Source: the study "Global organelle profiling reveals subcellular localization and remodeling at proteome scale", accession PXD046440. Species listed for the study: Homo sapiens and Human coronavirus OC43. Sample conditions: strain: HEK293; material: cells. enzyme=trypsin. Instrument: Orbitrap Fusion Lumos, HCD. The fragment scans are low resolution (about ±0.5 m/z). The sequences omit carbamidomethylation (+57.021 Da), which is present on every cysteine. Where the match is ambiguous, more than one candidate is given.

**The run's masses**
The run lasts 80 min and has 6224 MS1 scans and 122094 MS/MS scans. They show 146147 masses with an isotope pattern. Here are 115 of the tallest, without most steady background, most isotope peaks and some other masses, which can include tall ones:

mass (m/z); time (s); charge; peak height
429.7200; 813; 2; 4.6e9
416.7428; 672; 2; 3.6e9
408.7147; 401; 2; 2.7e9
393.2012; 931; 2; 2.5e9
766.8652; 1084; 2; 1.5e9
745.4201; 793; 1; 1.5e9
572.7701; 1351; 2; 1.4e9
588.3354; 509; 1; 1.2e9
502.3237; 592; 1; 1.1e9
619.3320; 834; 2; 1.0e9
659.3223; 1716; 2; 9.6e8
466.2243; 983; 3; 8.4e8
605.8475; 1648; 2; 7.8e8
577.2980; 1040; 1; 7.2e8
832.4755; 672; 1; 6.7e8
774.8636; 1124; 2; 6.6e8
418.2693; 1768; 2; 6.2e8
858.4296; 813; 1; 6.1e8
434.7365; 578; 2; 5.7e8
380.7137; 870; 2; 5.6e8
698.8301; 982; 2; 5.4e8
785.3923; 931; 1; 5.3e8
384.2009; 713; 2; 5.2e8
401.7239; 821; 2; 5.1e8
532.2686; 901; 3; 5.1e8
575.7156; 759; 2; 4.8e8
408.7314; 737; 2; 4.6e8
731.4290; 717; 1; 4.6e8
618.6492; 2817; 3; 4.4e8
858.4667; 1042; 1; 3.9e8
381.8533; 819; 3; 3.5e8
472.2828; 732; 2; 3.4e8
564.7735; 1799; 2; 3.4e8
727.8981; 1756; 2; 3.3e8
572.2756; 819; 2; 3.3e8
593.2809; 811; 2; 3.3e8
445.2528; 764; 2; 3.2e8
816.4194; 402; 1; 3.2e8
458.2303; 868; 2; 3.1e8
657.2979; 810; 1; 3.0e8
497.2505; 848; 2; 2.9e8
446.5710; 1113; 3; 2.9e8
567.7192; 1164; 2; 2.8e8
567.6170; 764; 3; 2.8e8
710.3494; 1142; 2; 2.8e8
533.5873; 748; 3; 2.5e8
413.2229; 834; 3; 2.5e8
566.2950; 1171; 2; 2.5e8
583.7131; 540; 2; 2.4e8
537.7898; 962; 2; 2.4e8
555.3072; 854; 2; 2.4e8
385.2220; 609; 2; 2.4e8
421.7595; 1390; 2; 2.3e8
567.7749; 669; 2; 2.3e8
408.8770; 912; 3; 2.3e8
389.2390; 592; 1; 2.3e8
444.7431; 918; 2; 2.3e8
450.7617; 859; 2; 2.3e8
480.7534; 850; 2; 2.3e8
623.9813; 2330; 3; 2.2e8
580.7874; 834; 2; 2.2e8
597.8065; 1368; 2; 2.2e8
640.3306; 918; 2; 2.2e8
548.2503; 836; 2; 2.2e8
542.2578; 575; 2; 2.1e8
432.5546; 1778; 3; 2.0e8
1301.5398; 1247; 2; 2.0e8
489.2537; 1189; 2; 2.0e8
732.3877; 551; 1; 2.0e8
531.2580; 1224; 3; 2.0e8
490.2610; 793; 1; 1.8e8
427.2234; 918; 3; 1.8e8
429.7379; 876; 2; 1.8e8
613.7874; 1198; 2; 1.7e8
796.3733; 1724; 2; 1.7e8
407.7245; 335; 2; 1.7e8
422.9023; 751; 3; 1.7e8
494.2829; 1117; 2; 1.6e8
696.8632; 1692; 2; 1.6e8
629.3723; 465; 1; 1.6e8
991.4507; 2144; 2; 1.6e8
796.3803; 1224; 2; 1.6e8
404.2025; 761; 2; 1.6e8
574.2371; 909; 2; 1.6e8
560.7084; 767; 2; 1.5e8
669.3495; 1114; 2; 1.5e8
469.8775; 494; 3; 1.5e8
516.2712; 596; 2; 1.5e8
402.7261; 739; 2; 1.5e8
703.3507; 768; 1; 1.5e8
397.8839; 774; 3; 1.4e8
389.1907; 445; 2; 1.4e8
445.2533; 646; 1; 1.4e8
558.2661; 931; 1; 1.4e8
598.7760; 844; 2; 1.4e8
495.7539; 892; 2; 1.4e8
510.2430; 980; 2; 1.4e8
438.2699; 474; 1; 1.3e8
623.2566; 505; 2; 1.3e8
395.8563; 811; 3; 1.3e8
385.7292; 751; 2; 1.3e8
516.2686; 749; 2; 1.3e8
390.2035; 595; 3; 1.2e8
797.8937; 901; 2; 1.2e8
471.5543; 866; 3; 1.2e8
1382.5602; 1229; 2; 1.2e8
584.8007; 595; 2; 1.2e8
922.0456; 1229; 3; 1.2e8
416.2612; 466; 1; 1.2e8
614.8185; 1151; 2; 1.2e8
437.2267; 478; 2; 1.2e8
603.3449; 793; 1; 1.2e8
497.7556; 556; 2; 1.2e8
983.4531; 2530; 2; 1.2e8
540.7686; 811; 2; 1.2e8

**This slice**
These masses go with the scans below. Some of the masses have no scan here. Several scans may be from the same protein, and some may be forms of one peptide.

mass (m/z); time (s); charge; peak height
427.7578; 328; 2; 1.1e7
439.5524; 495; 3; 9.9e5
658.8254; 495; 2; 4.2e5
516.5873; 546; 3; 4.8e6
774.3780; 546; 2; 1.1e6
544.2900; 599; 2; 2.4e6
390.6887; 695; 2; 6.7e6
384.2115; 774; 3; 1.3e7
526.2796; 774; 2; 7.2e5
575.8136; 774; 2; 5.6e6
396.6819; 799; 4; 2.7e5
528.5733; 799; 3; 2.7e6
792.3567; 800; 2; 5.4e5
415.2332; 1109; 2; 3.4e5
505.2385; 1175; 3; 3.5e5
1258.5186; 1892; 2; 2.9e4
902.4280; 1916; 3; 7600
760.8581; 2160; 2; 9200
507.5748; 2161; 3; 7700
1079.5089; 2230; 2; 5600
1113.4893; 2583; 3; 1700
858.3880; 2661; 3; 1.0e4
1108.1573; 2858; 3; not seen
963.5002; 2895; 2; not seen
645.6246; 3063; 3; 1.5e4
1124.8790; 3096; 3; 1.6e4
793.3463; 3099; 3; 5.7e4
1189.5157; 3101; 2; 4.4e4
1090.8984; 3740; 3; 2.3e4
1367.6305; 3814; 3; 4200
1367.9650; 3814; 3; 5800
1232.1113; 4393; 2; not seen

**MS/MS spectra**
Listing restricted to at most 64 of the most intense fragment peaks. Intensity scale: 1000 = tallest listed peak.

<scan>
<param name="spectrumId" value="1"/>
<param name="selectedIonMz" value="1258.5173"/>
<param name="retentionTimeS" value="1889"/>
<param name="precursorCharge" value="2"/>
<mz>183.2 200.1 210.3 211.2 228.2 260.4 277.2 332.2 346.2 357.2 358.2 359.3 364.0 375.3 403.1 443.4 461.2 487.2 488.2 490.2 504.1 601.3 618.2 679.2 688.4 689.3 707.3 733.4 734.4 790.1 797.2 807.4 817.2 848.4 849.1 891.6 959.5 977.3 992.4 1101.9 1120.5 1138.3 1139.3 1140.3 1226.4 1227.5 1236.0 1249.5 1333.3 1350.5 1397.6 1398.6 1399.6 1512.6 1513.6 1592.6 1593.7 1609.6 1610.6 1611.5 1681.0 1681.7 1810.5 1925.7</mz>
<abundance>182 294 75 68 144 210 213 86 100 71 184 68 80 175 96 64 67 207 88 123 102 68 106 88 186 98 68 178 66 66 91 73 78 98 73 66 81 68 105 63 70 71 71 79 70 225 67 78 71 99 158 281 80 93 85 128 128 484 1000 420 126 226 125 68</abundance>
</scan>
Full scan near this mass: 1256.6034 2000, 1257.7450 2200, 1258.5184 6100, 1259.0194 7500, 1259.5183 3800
ID: QVFESDEAPDGNSYQ[Deamidated]DDQDDLK
Estimated probability: 85%
Lower-ranked matches: QVFESDEAPDGN[Deamidated]SYQDDQDDLK (5%)
The doubt is over which residue is modified.
Protein: Dedicator of cytokinesis protein 7 (DOCK7, Q96N67)
Assigned peaks for the first candidate:
mz,ion
200.1,a2
210.3,b2-H2O
228.2,b2
260.4,y2
358.2,b3-NH3 or y3-NH3
375.3,y3 or b3
487.2,b4-NH3
488.2,b4-NH3 13C
490.2,y4
504.1,b4
601.3,y5-NH3
618.2,y5
688.4,b6-H2O
733.4,y6
734.4,y6 13C
807.4,a7
817.2,b7-H2O
848.4,y7
959.5,y8-H2O
977.3,y8
1140.3,y9
1227.5,y10
1249.5,precursor-H2O++
1398.6,y12
1399.6,y12 13C
1592.6,y14-H2O
1593.7,y14-H2O 13C
1610.6,y14
1611.5,y14 13C
1681.7,y15
1810.5,y16
1925.7,y17

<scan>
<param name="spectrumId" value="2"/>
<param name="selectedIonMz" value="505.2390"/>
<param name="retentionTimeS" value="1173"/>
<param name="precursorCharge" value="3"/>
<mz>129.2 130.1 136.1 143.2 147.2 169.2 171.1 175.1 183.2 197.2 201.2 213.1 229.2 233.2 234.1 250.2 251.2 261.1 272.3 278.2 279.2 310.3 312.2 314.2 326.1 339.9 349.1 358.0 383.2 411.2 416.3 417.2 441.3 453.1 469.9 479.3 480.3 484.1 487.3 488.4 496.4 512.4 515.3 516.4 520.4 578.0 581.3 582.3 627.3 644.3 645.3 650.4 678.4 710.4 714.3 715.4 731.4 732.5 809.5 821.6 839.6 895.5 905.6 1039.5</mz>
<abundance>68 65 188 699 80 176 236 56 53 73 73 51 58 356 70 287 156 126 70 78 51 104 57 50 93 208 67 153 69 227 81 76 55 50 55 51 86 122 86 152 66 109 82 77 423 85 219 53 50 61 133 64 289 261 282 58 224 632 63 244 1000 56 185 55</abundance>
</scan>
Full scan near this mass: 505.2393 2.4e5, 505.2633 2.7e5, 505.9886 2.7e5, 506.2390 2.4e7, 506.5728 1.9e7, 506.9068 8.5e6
ID: M[Oxidation]IVDPVEPHGEM[Oxidation]K
Estimated probability: 50%
Protein: Transcription intermediary factor 1-beta (TRIM28, Q13263), if the peptide is right
Assigned peaks:
mz,ion
129.2,y1-H2O
147.2,y1
233.2,a2
261.1,b2
358.0,y6++
480.3,y4
520.4,y9++
578.0,y10++
627.3,y11++
714.3,y6
715.4,y6 13C
1039.5,y9

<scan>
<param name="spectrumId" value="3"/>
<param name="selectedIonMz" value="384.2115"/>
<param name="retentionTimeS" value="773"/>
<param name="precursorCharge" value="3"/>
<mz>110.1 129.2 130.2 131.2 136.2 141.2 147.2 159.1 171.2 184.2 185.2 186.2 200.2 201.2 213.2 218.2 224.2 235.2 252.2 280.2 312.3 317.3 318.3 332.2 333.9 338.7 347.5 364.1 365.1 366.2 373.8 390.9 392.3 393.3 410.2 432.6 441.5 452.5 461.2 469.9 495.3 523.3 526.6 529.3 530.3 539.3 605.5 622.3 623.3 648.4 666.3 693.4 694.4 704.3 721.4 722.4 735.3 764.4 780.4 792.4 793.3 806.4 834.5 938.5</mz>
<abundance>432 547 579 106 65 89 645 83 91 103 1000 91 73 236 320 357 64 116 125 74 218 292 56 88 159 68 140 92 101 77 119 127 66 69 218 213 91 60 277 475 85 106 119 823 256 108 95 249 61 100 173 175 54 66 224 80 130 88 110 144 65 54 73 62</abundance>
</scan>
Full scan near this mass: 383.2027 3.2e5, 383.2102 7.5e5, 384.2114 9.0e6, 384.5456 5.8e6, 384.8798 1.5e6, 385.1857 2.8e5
ID: VLGTNHPDVAK
Estimated probability: 99%
Protein: Kinesin light chain 4 (KLC4, Q9NSK0)
Assigned peaks:
mz,ion
110.1,imm. H
129.2,y1-H2O
147.2,y1
185.2,a2
200.2,y2-H2O
201.2,y2-NH3
213.2,b2
218.2,y2
252.2,b3-H2O
317.3,y3
333.9,y6++
390.9,y7++
441.5,y8++
469.9,y9++
526.6,y10++
529.3,y5
530.3,y5 13C
622.3,b6
623.3,b6 13C
666.3,y6
780.4,y7
834.5,b8
938.5,y9

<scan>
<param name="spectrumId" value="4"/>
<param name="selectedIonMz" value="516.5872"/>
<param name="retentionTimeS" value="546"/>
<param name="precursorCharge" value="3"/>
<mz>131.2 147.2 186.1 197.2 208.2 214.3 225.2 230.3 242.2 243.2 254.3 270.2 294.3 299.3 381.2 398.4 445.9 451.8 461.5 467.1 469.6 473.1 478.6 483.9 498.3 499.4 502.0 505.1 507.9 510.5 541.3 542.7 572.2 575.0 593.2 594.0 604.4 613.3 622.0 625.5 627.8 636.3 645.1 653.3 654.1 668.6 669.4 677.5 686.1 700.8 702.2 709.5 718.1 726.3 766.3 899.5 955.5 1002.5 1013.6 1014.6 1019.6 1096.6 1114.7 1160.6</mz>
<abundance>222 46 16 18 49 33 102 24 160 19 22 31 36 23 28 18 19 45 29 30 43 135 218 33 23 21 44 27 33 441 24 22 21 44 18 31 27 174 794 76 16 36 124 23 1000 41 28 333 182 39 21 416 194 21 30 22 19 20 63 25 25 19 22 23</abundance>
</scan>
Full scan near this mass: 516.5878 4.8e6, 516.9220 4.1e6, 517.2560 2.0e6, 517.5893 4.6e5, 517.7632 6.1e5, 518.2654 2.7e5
ID: LQGTEPRPSSSNM[Oxidation]K
Estimated probability: 99%
Protein: Kinesin light chain 4 (KLC4, Q9NSK0)
Assigned peaks:
mz,ion
147.2,y1
214.3,a2
225.2,b2-NH3
242.2,b2
294.3,y2
299.3,b3
473.1,y13-H2O+++
483.9,b9++
510.5,y9++
575.0,y10++
625.5,y11++
645.1,y12-H2O++
654.1,y12++
718.1,y13++
766.3,y7
1019.6,y9

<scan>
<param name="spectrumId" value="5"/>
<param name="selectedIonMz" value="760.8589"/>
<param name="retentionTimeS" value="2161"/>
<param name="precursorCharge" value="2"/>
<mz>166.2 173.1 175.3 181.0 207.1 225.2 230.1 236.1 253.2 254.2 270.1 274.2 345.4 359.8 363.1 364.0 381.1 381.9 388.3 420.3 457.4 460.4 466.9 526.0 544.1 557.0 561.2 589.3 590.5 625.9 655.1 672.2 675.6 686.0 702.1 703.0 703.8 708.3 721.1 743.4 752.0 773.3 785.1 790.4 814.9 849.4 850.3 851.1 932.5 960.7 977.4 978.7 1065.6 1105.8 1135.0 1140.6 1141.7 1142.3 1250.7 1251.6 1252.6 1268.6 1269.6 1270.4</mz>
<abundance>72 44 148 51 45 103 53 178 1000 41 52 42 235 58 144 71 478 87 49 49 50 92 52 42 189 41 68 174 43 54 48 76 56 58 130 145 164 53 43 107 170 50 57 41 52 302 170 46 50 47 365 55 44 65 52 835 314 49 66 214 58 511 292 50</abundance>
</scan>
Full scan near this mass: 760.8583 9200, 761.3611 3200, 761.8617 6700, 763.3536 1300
ID: DHQYQFLEDAVR
Estimated probability: 99%
Protein: Transcription intermediary factor 1-beta (TRIM28, Q13263)
Assigned peaks:
mz,ion
175.3,y1
225.2,a2
236.1,b2-NH3
253.2,b2
274.2,y2
345.4,y3
363.1,b3-H2O
381.1,b3
460.4,y4
544.1,b4
589.3,y5
590.5,y5 13C
655.1,b5-NH3
672.2,b5
702.1,y6
703.8,y11++
752.0,precursor-H2O++
849.4,y7
850.3,y7 13C
932.5,b7
977.4,y8
1140.6,y9
1141.7,y9 13C
1250.7,y10-H2O
1251.6,y10-NH3
1252.6,y10-NH3 13C
1268.6,y10
1269.6,y10 13C

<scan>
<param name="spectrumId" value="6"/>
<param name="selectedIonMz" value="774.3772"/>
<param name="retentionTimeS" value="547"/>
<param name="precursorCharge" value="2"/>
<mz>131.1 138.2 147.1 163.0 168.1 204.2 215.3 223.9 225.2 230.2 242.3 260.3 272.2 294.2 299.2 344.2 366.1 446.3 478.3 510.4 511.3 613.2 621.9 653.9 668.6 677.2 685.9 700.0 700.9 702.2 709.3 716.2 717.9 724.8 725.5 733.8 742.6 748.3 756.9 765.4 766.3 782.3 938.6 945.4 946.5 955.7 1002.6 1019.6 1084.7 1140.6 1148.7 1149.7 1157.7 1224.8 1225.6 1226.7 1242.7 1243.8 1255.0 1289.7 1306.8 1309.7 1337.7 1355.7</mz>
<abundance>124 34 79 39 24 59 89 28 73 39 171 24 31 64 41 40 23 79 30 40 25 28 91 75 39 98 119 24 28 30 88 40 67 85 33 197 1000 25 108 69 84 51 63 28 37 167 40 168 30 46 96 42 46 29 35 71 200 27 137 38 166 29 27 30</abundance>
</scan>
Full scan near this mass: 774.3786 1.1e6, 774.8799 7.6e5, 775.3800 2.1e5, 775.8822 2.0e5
Same neutral mass as scan 4, in a different charge state and at about the same time. Recurring here: scan 4's b2, b3, y2, y9, y9++, y12++ and y13++.
ID: LQGTEPRPSSSNM[Oxidation]K
Estimated probability: 99%
Protein: Kinesin light chain 4 (KLC4, Q9NSK0)
Assigned peaks:
mz,ion
225.2,b2-NH3
242.3,b2
294.2,y2
299.2,b3
478.3,y4-NH3
510.4,y9++
653.9,y12++
717.9,y13++
938.6,a9
1002.6,y9-NH3
1019.6,y9
1140.6,b11
1148.7,y10
1149.7,y10 13C
1226.7,a12
1289.7,y12-NH3
1306.8,y12

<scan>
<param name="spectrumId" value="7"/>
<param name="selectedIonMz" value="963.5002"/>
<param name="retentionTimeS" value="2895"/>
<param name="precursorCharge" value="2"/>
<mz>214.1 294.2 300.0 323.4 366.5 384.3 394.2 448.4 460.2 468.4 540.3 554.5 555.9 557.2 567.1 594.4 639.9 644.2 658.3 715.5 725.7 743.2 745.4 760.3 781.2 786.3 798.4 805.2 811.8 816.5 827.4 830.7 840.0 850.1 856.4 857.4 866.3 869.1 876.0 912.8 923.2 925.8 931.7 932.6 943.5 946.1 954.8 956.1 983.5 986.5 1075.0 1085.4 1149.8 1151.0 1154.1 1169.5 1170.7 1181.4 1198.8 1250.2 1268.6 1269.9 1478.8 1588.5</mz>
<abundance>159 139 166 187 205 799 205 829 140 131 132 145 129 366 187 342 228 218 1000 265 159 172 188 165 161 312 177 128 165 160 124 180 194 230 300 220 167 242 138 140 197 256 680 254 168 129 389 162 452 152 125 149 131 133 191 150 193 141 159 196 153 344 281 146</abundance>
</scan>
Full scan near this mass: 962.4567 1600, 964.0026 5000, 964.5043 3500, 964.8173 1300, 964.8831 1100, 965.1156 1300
ID: PPQAYSVLSPEVPLPGM[Oxidation]K
Estimated probability: 99%
Protein: Dedicator of cytokinesis protein 7 (DOCK7, Q96N67)
Assigned peaks:
mz,ion
294.2,y2
394.2,b4
448.4,y4
540.3,b5-NH3
557.2,b5
644.2,b6
658.3,y6
856.4,b8
943.5,b9
954.8,precursor-H2O++
983.5,y9
1169.5,b11
1268.6,b12
1478.8,b14

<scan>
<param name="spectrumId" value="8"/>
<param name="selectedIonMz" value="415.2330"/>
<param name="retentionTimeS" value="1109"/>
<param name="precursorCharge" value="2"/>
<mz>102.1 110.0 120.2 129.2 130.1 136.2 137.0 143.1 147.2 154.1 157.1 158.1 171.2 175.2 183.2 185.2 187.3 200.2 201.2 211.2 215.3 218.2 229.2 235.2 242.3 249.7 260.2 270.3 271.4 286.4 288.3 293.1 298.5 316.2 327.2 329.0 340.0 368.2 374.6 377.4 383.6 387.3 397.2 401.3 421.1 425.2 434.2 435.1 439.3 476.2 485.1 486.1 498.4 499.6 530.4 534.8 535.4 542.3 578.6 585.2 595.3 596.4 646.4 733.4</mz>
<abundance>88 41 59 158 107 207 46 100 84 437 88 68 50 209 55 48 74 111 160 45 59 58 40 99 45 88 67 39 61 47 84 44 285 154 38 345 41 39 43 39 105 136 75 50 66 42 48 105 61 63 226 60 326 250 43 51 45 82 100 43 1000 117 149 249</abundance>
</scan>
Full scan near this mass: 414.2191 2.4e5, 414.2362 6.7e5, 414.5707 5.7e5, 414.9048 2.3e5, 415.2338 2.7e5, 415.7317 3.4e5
ID: unassigned

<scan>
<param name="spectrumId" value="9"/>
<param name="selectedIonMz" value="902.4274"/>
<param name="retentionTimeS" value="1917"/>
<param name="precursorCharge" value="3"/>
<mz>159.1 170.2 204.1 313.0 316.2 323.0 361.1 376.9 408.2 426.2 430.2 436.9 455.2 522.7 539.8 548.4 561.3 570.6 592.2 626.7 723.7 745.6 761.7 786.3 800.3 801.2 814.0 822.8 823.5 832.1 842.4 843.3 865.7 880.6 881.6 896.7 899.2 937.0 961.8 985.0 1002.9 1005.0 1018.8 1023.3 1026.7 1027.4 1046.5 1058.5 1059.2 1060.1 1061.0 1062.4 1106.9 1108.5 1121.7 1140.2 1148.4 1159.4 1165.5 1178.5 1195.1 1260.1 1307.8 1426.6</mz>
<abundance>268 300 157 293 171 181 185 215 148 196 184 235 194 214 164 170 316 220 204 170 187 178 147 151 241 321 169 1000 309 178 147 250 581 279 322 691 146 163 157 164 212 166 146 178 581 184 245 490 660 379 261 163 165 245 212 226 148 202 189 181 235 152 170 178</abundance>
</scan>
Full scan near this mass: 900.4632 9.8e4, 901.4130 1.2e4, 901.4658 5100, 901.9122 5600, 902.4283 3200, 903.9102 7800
ID: LPNTYPNSSSPGPGGLGGSVHYATM[Oxidation]AR selected as M+1
Estimated probability: 70%
Lower-ranked matches: LPNTYPN[Deamidated]SSSPGPGGLGGSVHYATM[Oxidation]AR (10%)
A deamidated peptide is hard to tell from a heavier isotope of the unmodified one.
Protein: Dedicator of cytokinesis protein 7 (DOCK7, Q96N67), if the peptide is right
Assigned peaks for the first candidate:
mz,ion
408.2,b4-H2O
426.2,b4
561.3,a5
745.6,y15++
800.3,b7
822.8,y17++
865.7,y18++ or y7
1058.5,y22++
1108.5,y10
1140.2,y23++
1165.5,y11
1426.6,b15

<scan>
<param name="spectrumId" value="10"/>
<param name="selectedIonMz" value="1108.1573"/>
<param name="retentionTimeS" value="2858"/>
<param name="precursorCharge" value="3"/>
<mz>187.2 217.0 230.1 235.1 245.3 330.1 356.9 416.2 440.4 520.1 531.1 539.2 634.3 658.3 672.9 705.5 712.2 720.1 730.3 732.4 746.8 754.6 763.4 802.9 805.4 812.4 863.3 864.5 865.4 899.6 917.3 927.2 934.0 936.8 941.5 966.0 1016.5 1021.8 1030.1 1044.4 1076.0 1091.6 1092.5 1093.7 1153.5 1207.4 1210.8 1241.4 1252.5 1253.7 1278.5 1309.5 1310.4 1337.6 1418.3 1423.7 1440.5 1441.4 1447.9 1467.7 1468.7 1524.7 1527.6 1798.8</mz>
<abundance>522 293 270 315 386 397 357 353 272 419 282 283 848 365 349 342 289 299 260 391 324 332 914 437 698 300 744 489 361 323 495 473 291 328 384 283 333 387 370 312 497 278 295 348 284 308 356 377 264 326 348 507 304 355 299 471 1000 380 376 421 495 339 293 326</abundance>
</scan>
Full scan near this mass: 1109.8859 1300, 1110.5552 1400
ID: RGSDELFSTCVTN[Deamidated]GPFIMSSNSASAANGNDSK
Estimated probability: 40%
Lower-ranked matches: RGSDELFSTCVTNGPFIMSSNSASAANGNDSK selected as M+1 (25%); RGSDELFSTCVTNGPFIMSSN[Deamidated]SASAANGNDSK (20%)
Protein: Polypyrimidine tract-binding protein 1 (PTBP1, P26599)
Assigned peaks for the first candidate:
mz,ion
217.0,y2-NH3
416.2,b4
520.1,y5
634.3,y6
658.3,b6
705.5,y7
763.4,b14++
805.4,b7
863.3,y9
899.6,y18++
1153.5,b10
1252.5,b11
1309.5,y14
1310.4,y14 13C
1440.5,y15
1441.4,y15 13C
1468.7,b13

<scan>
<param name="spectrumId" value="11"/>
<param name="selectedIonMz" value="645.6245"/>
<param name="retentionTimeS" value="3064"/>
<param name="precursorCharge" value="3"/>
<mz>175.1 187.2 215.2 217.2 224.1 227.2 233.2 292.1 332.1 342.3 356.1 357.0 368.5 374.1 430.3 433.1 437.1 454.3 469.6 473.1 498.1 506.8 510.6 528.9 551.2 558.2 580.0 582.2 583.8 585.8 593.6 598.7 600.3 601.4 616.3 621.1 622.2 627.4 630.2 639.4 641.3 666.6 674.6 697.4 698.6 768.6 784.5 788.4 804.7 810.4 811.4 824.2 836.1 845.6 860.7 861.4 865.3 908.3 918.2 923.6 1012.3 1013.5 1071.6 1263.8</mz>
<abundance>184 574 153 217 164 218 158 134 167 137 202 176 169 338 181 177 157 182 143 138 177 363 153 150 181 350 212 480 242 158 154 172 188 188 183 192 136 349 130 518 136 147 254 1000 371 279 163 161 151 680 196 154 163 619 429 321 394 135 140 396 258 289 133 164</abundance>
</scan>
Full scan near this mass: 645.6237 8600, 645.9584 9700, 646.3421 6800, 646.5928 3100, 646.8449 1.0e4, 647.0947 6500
ID: EHQEDPEM[Oxidation]LIDLMYR
Estimated probability: 99%
Protein: Dedicator of cytokinesis protein 7 (DOCK7, Q96N67) (or a close relative)
Assigned peaks:
mz,ion
175.1,y1
433.1,b7++
506.8,b8++
582.2,y4
600.3,y9++
621.1,b5-H2O
639.4,b5
697.4,y5
698.6,y5 13C
810.4,y6
811.4,y6 13C
865.3,b7
923.6,y7
1012.3,b8

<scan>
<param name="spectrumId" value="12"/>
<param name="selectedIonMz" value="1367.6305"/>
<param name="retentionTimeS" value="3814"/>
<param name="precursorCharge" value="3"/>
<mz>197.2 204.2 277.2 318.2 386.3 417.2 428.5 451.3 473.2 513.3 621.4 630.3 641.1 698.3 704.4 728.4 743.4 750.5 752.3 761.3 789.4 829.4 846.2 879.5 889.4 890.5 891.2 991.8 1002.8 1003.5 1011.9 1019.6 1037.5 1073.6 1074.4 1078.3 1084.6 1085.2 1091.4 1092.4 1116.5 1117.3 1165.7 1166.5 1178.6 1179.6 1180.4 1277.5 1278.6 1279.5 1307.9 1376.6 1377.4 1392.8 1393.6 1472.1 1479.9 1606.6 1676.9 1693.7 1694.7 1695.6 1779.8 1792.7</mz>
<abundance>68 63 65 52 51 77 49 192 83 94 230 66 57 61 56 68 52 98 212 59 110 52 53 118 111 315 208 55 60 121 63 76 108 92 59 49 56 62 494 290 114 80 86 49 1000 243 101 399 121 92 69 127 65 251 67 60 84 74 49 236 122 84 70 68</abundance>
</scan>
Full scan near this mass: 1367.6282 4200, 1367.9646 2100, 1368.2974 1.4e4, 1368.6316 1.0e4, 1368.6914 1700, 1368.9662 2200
ID: YLPVGCVTFQNISSNVLEESAVSDDVVSPDEEGICSGK
Estimated probability: 99%
Protein: Dedicator of cytokinesis protein 7 (DOCK7, Q96N67)
Assigned peaks:
mz,ion
204.2,y2
277.2,b2
451.3,y4
473.2,b4
513.3,b5-NH3
621.4,y6
750.5,y7
761.3,a7
789.4,b7
879.5,y8
890.5,b8
1019.6,b9-H2O
1037.5,b9
1073.6,y10-H2O
1091.4,y10
1092.4,y10 13C
1165.7,b10
1178.6,y11
1179.6,y11 13C
1277.5,y12
1278.6,y12 13C
1376.6,y13
1377.4,y13 13C
1392.8,b12
1393.6,b12 13C
1479.9,b13
1606.6,y15
1693.7,y16
1694.7,y16 13C
1779.8,b16
1792.7,y17

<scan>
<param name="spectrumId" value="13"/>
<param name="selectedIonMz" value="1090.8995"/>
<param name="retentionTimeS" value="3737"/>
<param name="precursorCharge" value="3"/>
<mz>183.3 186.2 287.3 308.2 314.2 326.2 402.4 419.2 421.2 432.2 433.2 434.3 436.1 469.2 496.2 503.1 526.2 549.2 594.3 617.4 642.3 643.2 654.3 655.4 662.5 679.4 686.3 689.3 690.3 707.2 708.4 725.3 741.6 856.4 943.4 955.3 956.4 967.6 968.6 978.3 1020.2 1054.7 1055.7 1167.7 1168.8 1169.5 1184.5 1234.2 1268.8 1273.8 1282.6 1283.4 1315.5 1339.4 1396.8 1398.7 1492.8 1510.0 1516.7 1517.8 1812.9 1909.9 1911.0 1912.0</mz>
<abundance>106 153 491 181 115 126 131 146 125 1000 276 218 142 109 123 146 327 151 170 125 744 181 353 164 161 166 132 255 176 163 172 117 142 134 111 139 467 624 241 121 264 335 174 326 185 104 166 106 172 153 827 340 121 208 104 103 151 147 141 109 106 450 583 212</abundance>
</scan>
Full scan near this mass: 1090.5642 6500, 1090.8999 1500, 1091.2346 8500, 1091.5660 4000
ID: TGQFCLPVSLEKPPQ[Deamidated]AYSVLSPEVPLPGMK
Estimated probability: 70%
Protein: Dedicator of cytokinesis protein 7 (DOCK7, Q96N67), if the peptide is right
Assigned peaks:
mz,ion
287.3,b3
432.2,y4
433.2,y4 13C
436.1,y8++
594.3,b5
642.3,y6
643.2,y6 13C
679.4,a6
689.3,b6-H2O
707.2,b6
741.6,y7
956.4,y18++
967.6,y9
968.6,y9 13C
1020.2,y19++
1054.7,y10
1055.7,y10 13C
1167.7,y11
1168.8,y11 13C
1234.2,y23++
1273.8,y24-H2O++
1282.6,y24++
1315.5,b24++
1339.4,y25++
1492.8,y27++
1911.0,y18
1912.0,y18 13C

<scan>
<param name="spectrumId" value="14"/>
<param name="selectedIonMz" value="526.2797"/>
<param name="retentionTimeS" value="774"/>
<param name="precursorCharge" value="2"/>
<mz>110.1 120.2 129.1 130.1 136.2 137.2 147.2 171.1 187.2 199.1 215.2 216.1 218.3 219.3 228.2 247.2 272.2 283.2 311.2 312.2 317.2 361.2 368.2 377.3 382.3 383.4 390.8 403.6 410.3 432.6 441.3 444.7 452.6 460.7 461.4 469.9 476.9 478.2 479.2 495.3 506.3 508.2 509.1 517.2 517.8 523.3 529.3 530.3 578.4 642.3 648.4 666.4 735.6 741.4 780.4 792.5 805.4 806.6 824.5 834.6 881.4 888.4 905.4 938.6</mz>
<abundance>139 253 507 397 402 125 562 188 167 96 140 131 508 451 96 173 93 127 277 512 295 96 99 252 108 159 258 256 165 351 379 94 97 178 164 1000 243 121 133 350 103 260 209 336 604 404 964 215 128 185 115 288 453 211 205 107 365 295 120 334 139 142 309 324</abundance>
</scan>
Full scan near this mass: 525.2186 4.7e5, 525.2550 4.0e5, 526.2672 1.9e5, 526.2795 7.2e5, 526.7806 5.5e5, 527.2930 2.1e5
Relative to scan 3, this peptide measures about 99.07 Da lighter. The two peak together, so the shorter may have broken off the longer in the ion source. Recurring here: that scan's y3, y5, y6, y7, y7++, y8++, y9 and y9++. Shifted by that mass: scan 3's b6 to 523.3 (b5 here), b8 to 735.6 (b7 here).
ID: LGTNHPDVAK
Estimated probability: 99%
Protein: Kinesin light chain 4 (KLC4, Q9NSK0)
Assigned peaks:
mz,ion
110.1,imm. H
129.1,y1-H2O
147.2,y1
171.1,b2
218.3,y2
272.2,b3
317.2,y3
368.2,b4-H2O
390.8,y7++
441.3,y8++
469.9,y9++
506.3,b5-NH3
517.2,precursor-H2O++
523.3,b5
529.3,y5
530.3,y5 13C
648.4,y6-H2O
666.4,y6
735.6,b7
780.4,y7
834.6,b8
881.4,y8
888.4,b9-NH3
905.4,b9
938.6,y9

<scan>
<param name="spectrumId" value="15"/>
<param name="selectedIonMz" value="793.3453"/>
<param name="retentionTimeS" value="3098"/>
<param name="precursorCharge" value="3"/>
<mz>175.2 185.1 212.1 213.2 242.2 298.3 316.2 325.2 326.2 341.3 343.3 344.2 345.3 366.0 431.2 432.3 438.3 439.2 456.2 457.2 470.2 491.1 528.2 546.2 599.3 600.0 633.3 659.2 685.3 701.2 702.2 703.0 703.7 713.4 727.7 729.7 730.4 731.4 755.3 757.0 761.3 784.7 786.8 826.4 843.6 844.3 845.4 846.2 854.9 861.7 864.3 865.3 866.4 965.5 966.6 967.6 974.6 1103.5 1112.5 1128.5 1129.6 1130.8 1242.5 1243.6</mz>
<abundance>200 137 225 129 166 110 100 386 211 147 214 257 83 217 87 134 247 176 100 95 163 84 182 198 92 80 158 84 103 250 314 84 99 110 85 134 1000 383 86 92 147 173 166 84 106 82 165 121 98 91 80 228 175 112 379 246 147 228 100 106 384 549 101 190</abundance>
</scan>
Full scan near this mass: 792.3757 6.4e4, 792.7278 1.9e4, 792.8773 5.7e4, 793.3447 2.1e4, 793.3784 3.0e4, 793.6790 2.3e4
ID: DSLDDLFPNEEEEDPSNGLSR
Estimated probability: 98%
Protein: Kinesin light chain 4 (KLC4, Q9NSK0)
Assigned peaks:
mz,ion
175.2,y1
185.1,b2-H2O
316.2,b3
431.2,b4
432.3,y4
528.2,b5-H2O or y5-H2O
546.2,b5
633.3,y6
659.2,b6
730.4,y7
731.4,y7 13C
786.8,y14++
845.4,y8
864.3,b15-H2O++
974.6,y17++ or y9
1103.5,y10
1128.5,b10-H2O

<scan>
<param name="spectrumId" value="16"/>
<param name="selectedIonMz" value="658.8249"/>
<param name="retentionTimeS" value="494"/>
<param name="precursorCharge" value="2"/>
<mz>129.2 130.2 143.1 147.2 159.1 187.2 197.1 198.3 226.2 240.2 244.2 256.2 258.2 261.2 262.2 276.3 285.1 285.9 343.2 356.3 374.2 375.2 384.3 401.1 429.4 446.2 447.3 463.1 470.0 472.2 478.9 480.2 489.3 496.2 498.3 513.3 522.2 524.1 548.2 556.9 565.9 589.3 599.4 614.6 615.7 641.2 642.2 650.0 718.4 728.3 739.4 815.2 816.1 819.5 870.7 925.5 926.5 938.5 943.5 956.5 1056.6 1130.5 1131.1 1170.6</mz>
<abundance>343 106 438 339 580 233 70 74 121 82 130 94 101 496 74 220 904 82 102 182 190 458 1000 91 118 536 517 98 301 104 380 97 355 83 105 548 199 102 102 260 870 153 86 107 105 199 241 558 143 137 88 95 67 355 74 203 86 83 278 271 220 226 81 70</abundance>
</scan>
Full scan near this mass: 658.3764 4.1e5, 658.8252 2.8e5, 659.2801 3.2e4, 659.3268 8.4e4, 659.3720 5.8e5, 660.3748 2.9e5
ID: SVSSHTESQINK
Estimated probability: 99%
Protein: Aurora kinase A- and ninein-interacting protein (AUNIP, Q9H7T9)
Assigned peaks:
mz,ion
129.2,y1-H2O
147.2,y1
159.1,a2
187.2,b2
244.2,y2-NH3
256.2,b3-H2O
261.2,y2
343.2,b4-H2O
356.3,y3-H2O
472.2,b9++
478.9,y8++
498.3,b5
565.9,y10++
589.3,y5
599.4,b6
650.0,precursor-H2O++
718.4,y6
728.3,b7
819.5,y7
925.5,b9-H2O
926.5,b9-H2O 13C
943.5,b9
956.5,y8
1056.6,b10
1130.5,y10
1170.6,b11

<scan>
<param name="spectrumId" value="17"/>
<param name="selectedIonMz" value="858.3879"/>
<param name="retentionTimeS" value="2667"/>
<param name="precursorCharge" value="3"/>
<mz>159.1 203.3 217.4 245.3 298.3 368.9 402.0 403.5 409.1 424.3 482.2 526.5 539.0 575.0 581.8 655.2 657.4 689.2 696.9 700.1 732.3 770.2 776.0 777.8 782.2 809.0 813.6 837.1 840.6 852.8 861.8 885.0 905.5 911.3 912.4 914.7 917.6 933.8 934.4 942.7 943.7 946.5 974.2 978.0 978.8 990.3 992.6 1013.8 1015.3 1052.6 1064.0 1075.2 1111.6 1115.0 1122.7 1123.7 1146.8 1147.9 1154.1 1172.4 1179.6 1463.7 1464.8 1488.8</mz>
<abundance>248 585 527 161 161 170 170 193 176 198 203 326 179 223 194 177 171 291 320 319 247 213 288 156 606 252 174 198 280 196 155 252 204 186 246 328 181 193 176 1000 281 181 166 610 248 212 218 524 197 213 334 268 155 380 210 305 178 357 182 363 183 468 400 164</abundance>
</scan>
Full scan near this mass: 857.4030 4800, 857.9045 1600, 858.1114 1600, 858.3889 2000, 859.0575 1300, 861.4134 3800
ID: VMPFSTACN[Deamidated]TPLSNFESHQNYK
Estimated probability: 45%
Lower-ranked matches: VMPFSTACNTPLSNFESHQNYK selected as M+1 (25%); VMPFSTACNTPLSN[Deamidated]FESHQNYK (5%)
Protein: Isoleucine--tRNA ligase, cytoplasmic (IARS1, P41252), if the peptide is right
Assigned peaks for the first candidate:
mz,ion
424.3,y3
689.2,y5
732.3,y12++
840.6,y14++
905.5,y7
911.3,y15-H2O++
933.8,b17-H2O++
942.7,b17++
1052.6,y8
1123.7,y19++
1172.4,y20++
1463.7,y12
1464.8,y12 13C

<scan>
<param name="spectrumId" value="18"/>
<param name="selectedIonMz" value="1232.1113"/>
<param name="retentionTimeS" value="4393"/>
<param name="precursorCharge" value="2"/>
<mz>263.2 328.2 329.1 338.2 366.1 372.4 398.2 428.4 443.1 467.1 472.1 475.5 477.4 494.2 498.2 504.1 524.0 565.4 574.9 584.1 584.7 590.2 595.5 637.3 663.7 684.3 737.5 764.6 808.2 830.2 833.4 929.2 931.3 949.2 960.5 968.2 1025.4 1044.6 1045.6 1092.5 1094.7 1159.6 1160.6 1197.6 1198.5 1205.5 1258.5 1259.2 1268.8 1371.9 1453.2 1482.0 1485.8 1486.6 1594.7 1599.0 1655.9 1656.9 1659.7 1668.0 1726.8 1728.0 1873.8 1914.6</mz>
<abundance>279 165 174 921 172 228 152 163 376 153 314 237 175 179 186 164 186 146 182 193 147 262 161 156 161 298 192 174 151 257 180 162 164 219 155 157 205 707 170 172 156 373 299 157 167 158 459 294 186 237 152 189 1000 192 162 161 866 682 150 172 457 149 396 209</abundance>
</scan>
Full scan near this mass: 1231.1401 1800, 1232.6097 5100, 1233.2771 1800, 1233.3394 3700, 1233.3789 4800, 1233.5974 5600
ID: DIVDFFAGLNIVDITFVMDYR
Estimated probability: 99%
Protein: G-rich sequence factor 1 (GRSF1, Q12849)
Assigned peaks:
mz,ion
328.2,b3
338.2,y2
443.1,b4
584.1,y4
590.2,b5
737.5,b6
808.2,b7
830.2,y6
931.3,y7
960.5,b9-H2O
1044.6,y8
1045.6,y8 13C
1092.5,b10
1159.6,y9
1160.6,y9 13C
1205.5,b11
1258.5,y10
1371.9,y11
1485.8,y12
1599.0,y13
1655.9,y14
1656.9,y14 13C
1726.8,y15
1873.8,y16

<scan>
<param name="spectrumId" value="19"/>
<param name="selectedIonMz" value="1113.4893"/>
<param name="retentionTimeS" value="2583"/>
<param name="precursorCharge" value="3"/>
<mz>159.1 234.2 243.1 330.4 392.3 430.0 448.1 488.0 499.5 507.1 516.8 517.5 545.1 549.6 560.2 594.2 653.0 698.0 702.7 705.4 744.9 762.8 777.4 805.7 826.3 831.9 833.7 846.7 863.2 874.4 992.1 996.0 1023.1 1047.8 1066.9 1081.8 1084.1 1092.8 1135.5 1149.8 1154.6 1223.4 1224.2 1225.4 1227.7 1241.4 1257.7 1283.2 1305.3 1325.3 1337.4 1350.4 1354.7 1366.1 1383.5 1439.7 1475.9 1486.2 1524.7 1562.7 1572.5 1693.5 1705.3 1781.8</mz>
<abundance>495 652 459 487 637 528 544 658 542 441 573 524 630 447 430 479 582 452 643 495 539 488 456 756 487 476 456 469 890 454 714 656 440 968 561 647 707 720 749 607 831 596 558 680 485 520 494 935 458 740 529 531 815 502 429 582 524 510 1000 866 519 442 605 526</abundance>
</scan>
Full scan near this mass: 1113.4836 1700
ID: RGSDELFSTCVTNGPFIM[Oxidation]SSNSASAANGNDSK selected as M+1
Estimated probability: 25%
Lower-ranked matches: RGSDELFSTCVTNGPFIM[Oxidation]SSN[Deamidated]SASAANGNDSK (15%); RGSDELFSTCVTNGPFIM[Oxidation]SSNSASAAN[Deamidated]GNDSK (10%); RGSDELFSTCVTN[Deamidated]GPFIM[Oxidation]SSNSASAANGNDSK (10%)
Protein: Polypyrimidine tract-binding protein 1 (PTBP1, P26599), if the peptide is right
Assigned peaks for the first candidate:
mz,ion
234.2,y2
545.1,b5
705.4,y7
762.8,b14++
863.2,y9
1135.5,y12
1524.7,b14
1562.7,y30++

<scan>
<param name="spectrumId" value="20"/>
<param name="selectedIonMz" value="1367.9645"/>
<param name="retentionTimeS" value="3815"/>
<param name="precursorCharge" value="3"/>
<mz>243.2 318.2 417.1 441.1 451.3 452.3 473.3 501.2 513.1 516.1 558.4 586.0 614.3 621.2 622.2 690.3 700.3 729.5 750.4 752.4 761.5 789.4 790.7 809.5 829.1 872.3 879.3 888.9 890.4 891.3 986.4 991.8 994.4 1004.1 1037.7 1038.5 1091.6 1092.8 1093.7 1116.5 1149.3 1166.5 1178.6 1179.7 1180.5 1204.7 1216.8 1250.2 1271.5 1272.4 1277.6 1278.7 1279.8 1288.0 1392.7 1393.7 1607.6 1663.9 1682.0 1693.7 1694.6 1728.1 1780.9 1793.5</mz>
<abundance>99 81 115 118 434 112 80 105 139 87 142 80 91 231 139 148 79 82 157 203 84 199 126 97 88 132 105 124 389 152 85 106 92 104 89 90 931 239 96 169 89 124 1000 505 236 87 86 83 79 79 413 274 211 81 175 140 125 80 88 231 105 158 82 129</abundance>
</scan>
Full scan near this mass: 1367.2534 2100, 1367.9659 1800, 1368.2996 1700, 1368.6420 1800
ID: YLPVGCVTFQ[Deamidated]NISSNVLEESAVSDDVVSPDEEGICSGK
Estimated probability: 30%
Lower-ranked matches: YLPVGCVTFQNISSNVLEESAVSDDVVSPDEEGICSGK selected as M+1 (25%); YLPVGCVTFQNISSN[Deamidated]VLEESAVSDDVVSPDEEGICSGK (20%); YLPVGCVTFQN[Deamidated]ISSNVLEESAVSDDVVSPDEEGICSGK (5%)
Protein: Dedicator of cytokinesis protein 7 (DOCK7, Q96N67)
Assigned peaks for the first candidate:
mz,ion
451.3,y4
452.3,y4 13C
473.3,b4
621.2,y6
690.3,b6
750.4,y7
789.4,b7
890.4,b8
891.3,b8 13C
994.4,y9
1091.6,y10
1092.8,y10 13C
1166.5,b10
1178.6,y11
1179.7,y11 13C
1277.6,y12
1278.7,y12 13C
1693.7,y16
1694.6,y16 13C
1780.9,b16

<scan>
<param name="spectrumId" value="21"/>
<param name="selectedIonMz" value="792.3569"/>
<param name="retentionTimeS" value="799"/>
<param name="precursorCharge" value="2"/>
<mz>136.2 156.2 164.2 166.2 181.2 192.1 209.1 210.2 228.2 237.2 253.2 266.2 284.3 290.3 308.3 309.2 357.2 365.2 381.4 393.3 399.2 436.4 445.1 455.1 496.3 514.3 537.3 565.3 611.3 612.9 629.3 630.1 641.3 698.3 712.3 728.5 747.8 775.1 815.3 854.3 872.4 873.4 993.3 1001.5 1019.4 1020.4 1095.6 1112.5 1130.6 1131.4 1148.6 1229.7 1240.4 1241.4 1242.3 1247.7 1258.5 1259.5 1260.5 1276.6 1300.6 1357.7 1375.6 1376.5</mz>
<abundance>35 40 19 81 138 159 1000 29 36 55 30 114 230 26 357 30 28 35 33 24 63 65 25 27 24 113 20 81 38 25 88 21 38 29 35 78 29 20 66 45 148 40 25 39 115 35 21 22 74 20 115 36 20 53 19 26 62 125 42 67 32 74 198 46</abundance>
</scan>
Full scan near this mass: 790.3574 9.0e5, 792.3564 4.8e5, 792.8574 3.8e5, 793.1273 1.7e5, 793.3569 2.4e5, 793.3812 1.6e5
ID: AHVQEFGSVDDDHK
Estimated probability: 99%
Protein: Kinesin light chain 4 (KLC4, Q9NSK0)
Assigned peaks:
mz,ion
181.2,a2
192.1,b2-NH3
209.1,b2
266.2,y2-H2O
284.3,y2
290.3,b3-H2O
308.3,b3
436.4,b4
496.3,y4-H2O
514.3,y4
537.3,a5
565.3,b5
611.3,y5-H2O
629.3,y5
630.1,y5 13C
712.3,b6
728.5,y6
815.3,y7
854.3,y8-H2O
872.4,y8
873.4,y8 13C
1001.5,y9-H2O
1019.4,y9
1020.4,y9 13C
1130.6,y10-H2O
1148.6,y10
1258.5,y11-H2O
1259.5,y11-NH3
1260.5,y11-NH3 13C
1276.6,y11
1300.6,b12
1357.7,y12-H2O
1375.6,y12
1376.5,y12 13C

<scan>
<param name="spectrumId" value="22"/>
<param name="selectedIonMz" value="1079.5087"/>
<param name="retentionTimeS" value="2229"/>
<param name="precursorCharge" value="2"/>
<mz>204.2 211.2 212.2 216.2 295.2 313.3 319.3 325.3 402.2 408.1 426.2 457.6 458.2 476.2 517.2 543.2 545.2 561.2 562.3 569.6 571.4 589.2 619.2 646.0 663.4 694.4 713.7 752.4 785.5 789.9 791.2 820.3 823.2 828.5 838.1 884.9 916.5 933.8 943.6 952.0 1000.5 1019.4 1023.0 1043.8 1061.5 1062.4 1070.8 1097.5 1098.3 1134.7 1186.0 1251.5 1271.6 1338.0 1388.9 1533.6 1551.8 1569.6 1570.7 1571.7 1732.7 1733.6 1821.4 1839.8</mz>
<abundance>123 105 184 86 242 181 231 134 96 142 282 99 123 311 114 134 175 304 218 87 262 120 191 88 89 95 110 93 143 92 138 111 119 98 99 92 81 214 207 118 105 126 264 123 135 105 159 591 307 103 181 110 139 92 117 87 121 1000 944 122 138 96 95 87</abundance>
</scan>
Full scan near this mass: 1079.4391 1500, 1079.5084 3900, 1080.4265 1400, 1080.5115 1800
ID: LPNTYPNSSSPGPGGLGGSVHY
Estimated probability: 99%
Protein: Dedicator of cytokinesis protein 7 (DOCK7, Q96N67)
Assigned peaks:
mz,ion
211.2,b2
319.3,y2
325.3,b3
408.1,b4-H2O
426.2,b4
561.2,a5
571.4,b5-H2O
589.2,b5
619.2,y6
785.5,y17++
828.5,y9-H2O
943.6,y10
1000.5,y11
1023.0,y21++
1061.5,b10
1062.4,b10 13C
1070.8,precursor-H2O++
1097.5,y12
1271.6,y14
1551.8,y17-H2O
1569.6,y17
1570.7,y17 13C
1732.7,y18
1733.6,y18 13C
1839.8,b20

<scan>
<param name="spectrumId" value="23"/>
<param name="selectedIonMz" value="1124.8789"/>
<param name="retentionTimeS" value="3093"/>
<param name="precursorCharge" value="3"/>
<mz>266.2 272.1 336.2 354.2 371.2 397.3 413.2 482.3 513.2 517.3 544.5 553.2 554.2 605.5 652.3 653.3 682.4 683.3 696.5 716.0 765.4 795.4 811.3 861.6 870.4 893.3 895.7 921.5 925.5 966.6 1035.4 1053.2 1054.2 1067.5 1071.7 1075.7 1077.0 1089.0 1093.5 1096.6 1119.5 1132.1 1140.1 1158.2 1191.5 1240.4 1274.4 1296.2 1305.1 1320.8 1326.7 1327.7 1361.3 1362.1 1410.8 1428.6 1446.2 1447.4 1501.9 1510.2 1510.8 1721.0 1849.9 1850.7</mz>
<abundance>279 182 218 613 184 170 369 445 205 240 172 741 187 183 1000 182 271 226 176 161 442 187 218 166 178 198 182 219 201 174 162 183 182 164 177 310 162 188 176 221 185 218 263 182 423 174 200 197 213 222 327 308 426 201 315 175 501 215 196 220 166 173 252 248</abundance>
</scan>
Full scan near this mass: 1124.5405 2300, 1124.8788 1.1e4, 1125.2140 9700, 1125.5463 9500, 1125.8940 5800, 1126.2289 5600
ID: SEHQAVLQSLSQTIECLQQGGHEEGLVHEK selected as M+1
Estimated probability: 30%
Lower-ranked matches: SEHQAVLQSLSQ[Deamidated]TIECLQQGGHEEGLVHEK (30%); SEHQAVLQSLSQTIECLQQ[Deamidated]GGHEEGLVHEK (20%)
Protein: Kinesin light chain 4 (KLC4, Q9NSK0), if the peptide is right
Assigned peaks for the first candidate:
mz,ion
336.2,b3-H2O
354.2,b3
413.2,y3
482.3,b4
553.2,b5
554.2,b5 13C
652.3,b6
653.3,b6 13C
682.4,y6
765.4,b7
811.3,y7
925.5,y16++
1075.7,b10-H2O
1093.5,b10
1096.6,y19++
1119.5,b20++
1140.1,y20++
1191.5,y11
1240.4,y22++
1446.2,y26++
1510.2,y27++
1849.9,y16
1850.7,y16 13C

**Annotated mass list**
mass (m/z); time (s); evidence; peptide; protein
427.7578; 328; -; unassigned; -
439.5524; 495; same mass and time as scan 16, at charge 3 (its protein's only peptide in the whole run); SVSSHTESQINK; AUNIP (rests on one peptide)
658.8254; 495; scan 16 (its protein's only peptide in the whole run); SVSSHTESQINK; AUNIP (rests on one peptide)
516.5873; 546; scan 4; LQGTEPRPSSSNM[Oxidation]K; KLC4
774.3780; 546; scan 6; LQGTEPRPSSSNM[Oxidation]K; KLC4
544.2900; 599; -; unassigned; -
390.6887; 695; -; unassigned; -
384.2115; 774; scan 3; VLGTNHPDVAK; KLC4
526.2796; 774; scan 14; LGTNHPDVAK; KLC4
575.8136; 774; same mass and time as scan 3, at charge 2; VLGTNHPDVAK; KLC4
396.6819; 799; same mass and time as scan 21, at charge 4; AHVQEFGSVDDDHK; KLC4
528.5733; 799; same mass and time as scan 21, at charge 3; AHVQEFGSVDDDHK; KLC4
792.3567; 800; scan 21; AHVQEFGSVDDDHK; KLC4
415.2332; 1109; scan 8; unassigned; -
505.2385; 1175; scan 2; M[Oxidation]IVDPVEPHGEM[Oxidation]K (only a guess); TRIM28, if the peptide is right
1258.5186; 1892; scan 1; QVFESDEAPDGNSYQ[Deamidated]DDQDDLK (site uncertain); DOCK7
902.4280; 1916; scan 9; LPNTYPNSSSPGPGGLGGSVHYATM[Oxidation]AR selected as M+1 (uncertain); DOCK7, if the peptide is right
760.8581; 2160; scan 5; DHQYQFLEDAVR; TRIM28
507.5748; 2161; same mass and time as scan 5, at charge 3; DHQYQFLEDAVR; TRIM28
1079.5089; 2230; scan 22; LPNTYPNSSSPGPGGLGGSVHY; DOCK7
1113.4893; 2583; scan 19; RGSDELFSTCVTNGPFIM[Oxidation]SSNSASAANGNDSK selected as M+1 (only a guess); PTBP1, if the peptide is right
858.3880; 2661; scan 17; VMPFSTACN[Deamidated]TPLSNFESHQNYK (only a guess); IARS1, if the peptide is right
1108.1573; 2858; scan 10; RGSDELFSTCVTN[Deamidated]GPFIMSSNSASAANGNDSK (modification uncertain); PTBP1
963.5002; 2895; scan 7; PPQAYSVLSPEVPLPGM[Oxidation]K; DOCK7
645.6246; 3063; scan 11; EHQEDPEM[Oxidation]LIDLMYR; DOCK7 (or a close relative)
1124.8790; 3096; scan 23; SEHQAVLQSLSQTIECLQQGGHEEGLVHEK selected as M+1 (only a guess); KLC4, if the peptide is right
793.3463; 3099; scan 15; DSLDDLFPNEEEEDPSNGLSR; KLC4
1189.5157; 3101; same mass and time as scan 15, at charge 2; DSLDDLFPNEEEEDPSNGLSR; KLC4
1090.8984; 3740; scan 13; TGQFCLPVSLEKPPQ[Deamidated]AYSVLSPEVPLPGMK (uncertain); DOCK7, if the peptide is right
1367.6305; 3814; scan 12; YLPVGCVTFQNISSNVLEESAVSDDVVSPDEEGICSGK; DOCK7
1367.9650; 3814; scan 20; YLPVGCVTFQ[Deamidated]NISSNVLEESAVSDDVVSPDEEGICSGK (modification uncertain); DOCK7
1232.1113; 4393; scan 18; DIVDFFAGLNIVDITFVMDYR; GRSF1

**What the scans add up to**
- Scans 1, 7, 11, 12, 20 and 22: 5 peptides of Dedicator of cytokinesis protein 7 (DOCK7, Q96N67). These scans cover residues 156-177, 694-711, 855-876, 1661-1675 and 1730-1767 of its 2140 residues. 1 of the peptides could also come from a close relative. Scans 9 and 13 may belong here too.
- Scans 3, 4, 6, 14, 15 and 21: 5 peptides of Kinesin light chain 4 (KLC4, Q9NSK0). These scans cover residues 173-193, 328-338, 409-422 and 573-586 of its 619 residues. Scan 23 may belong here too.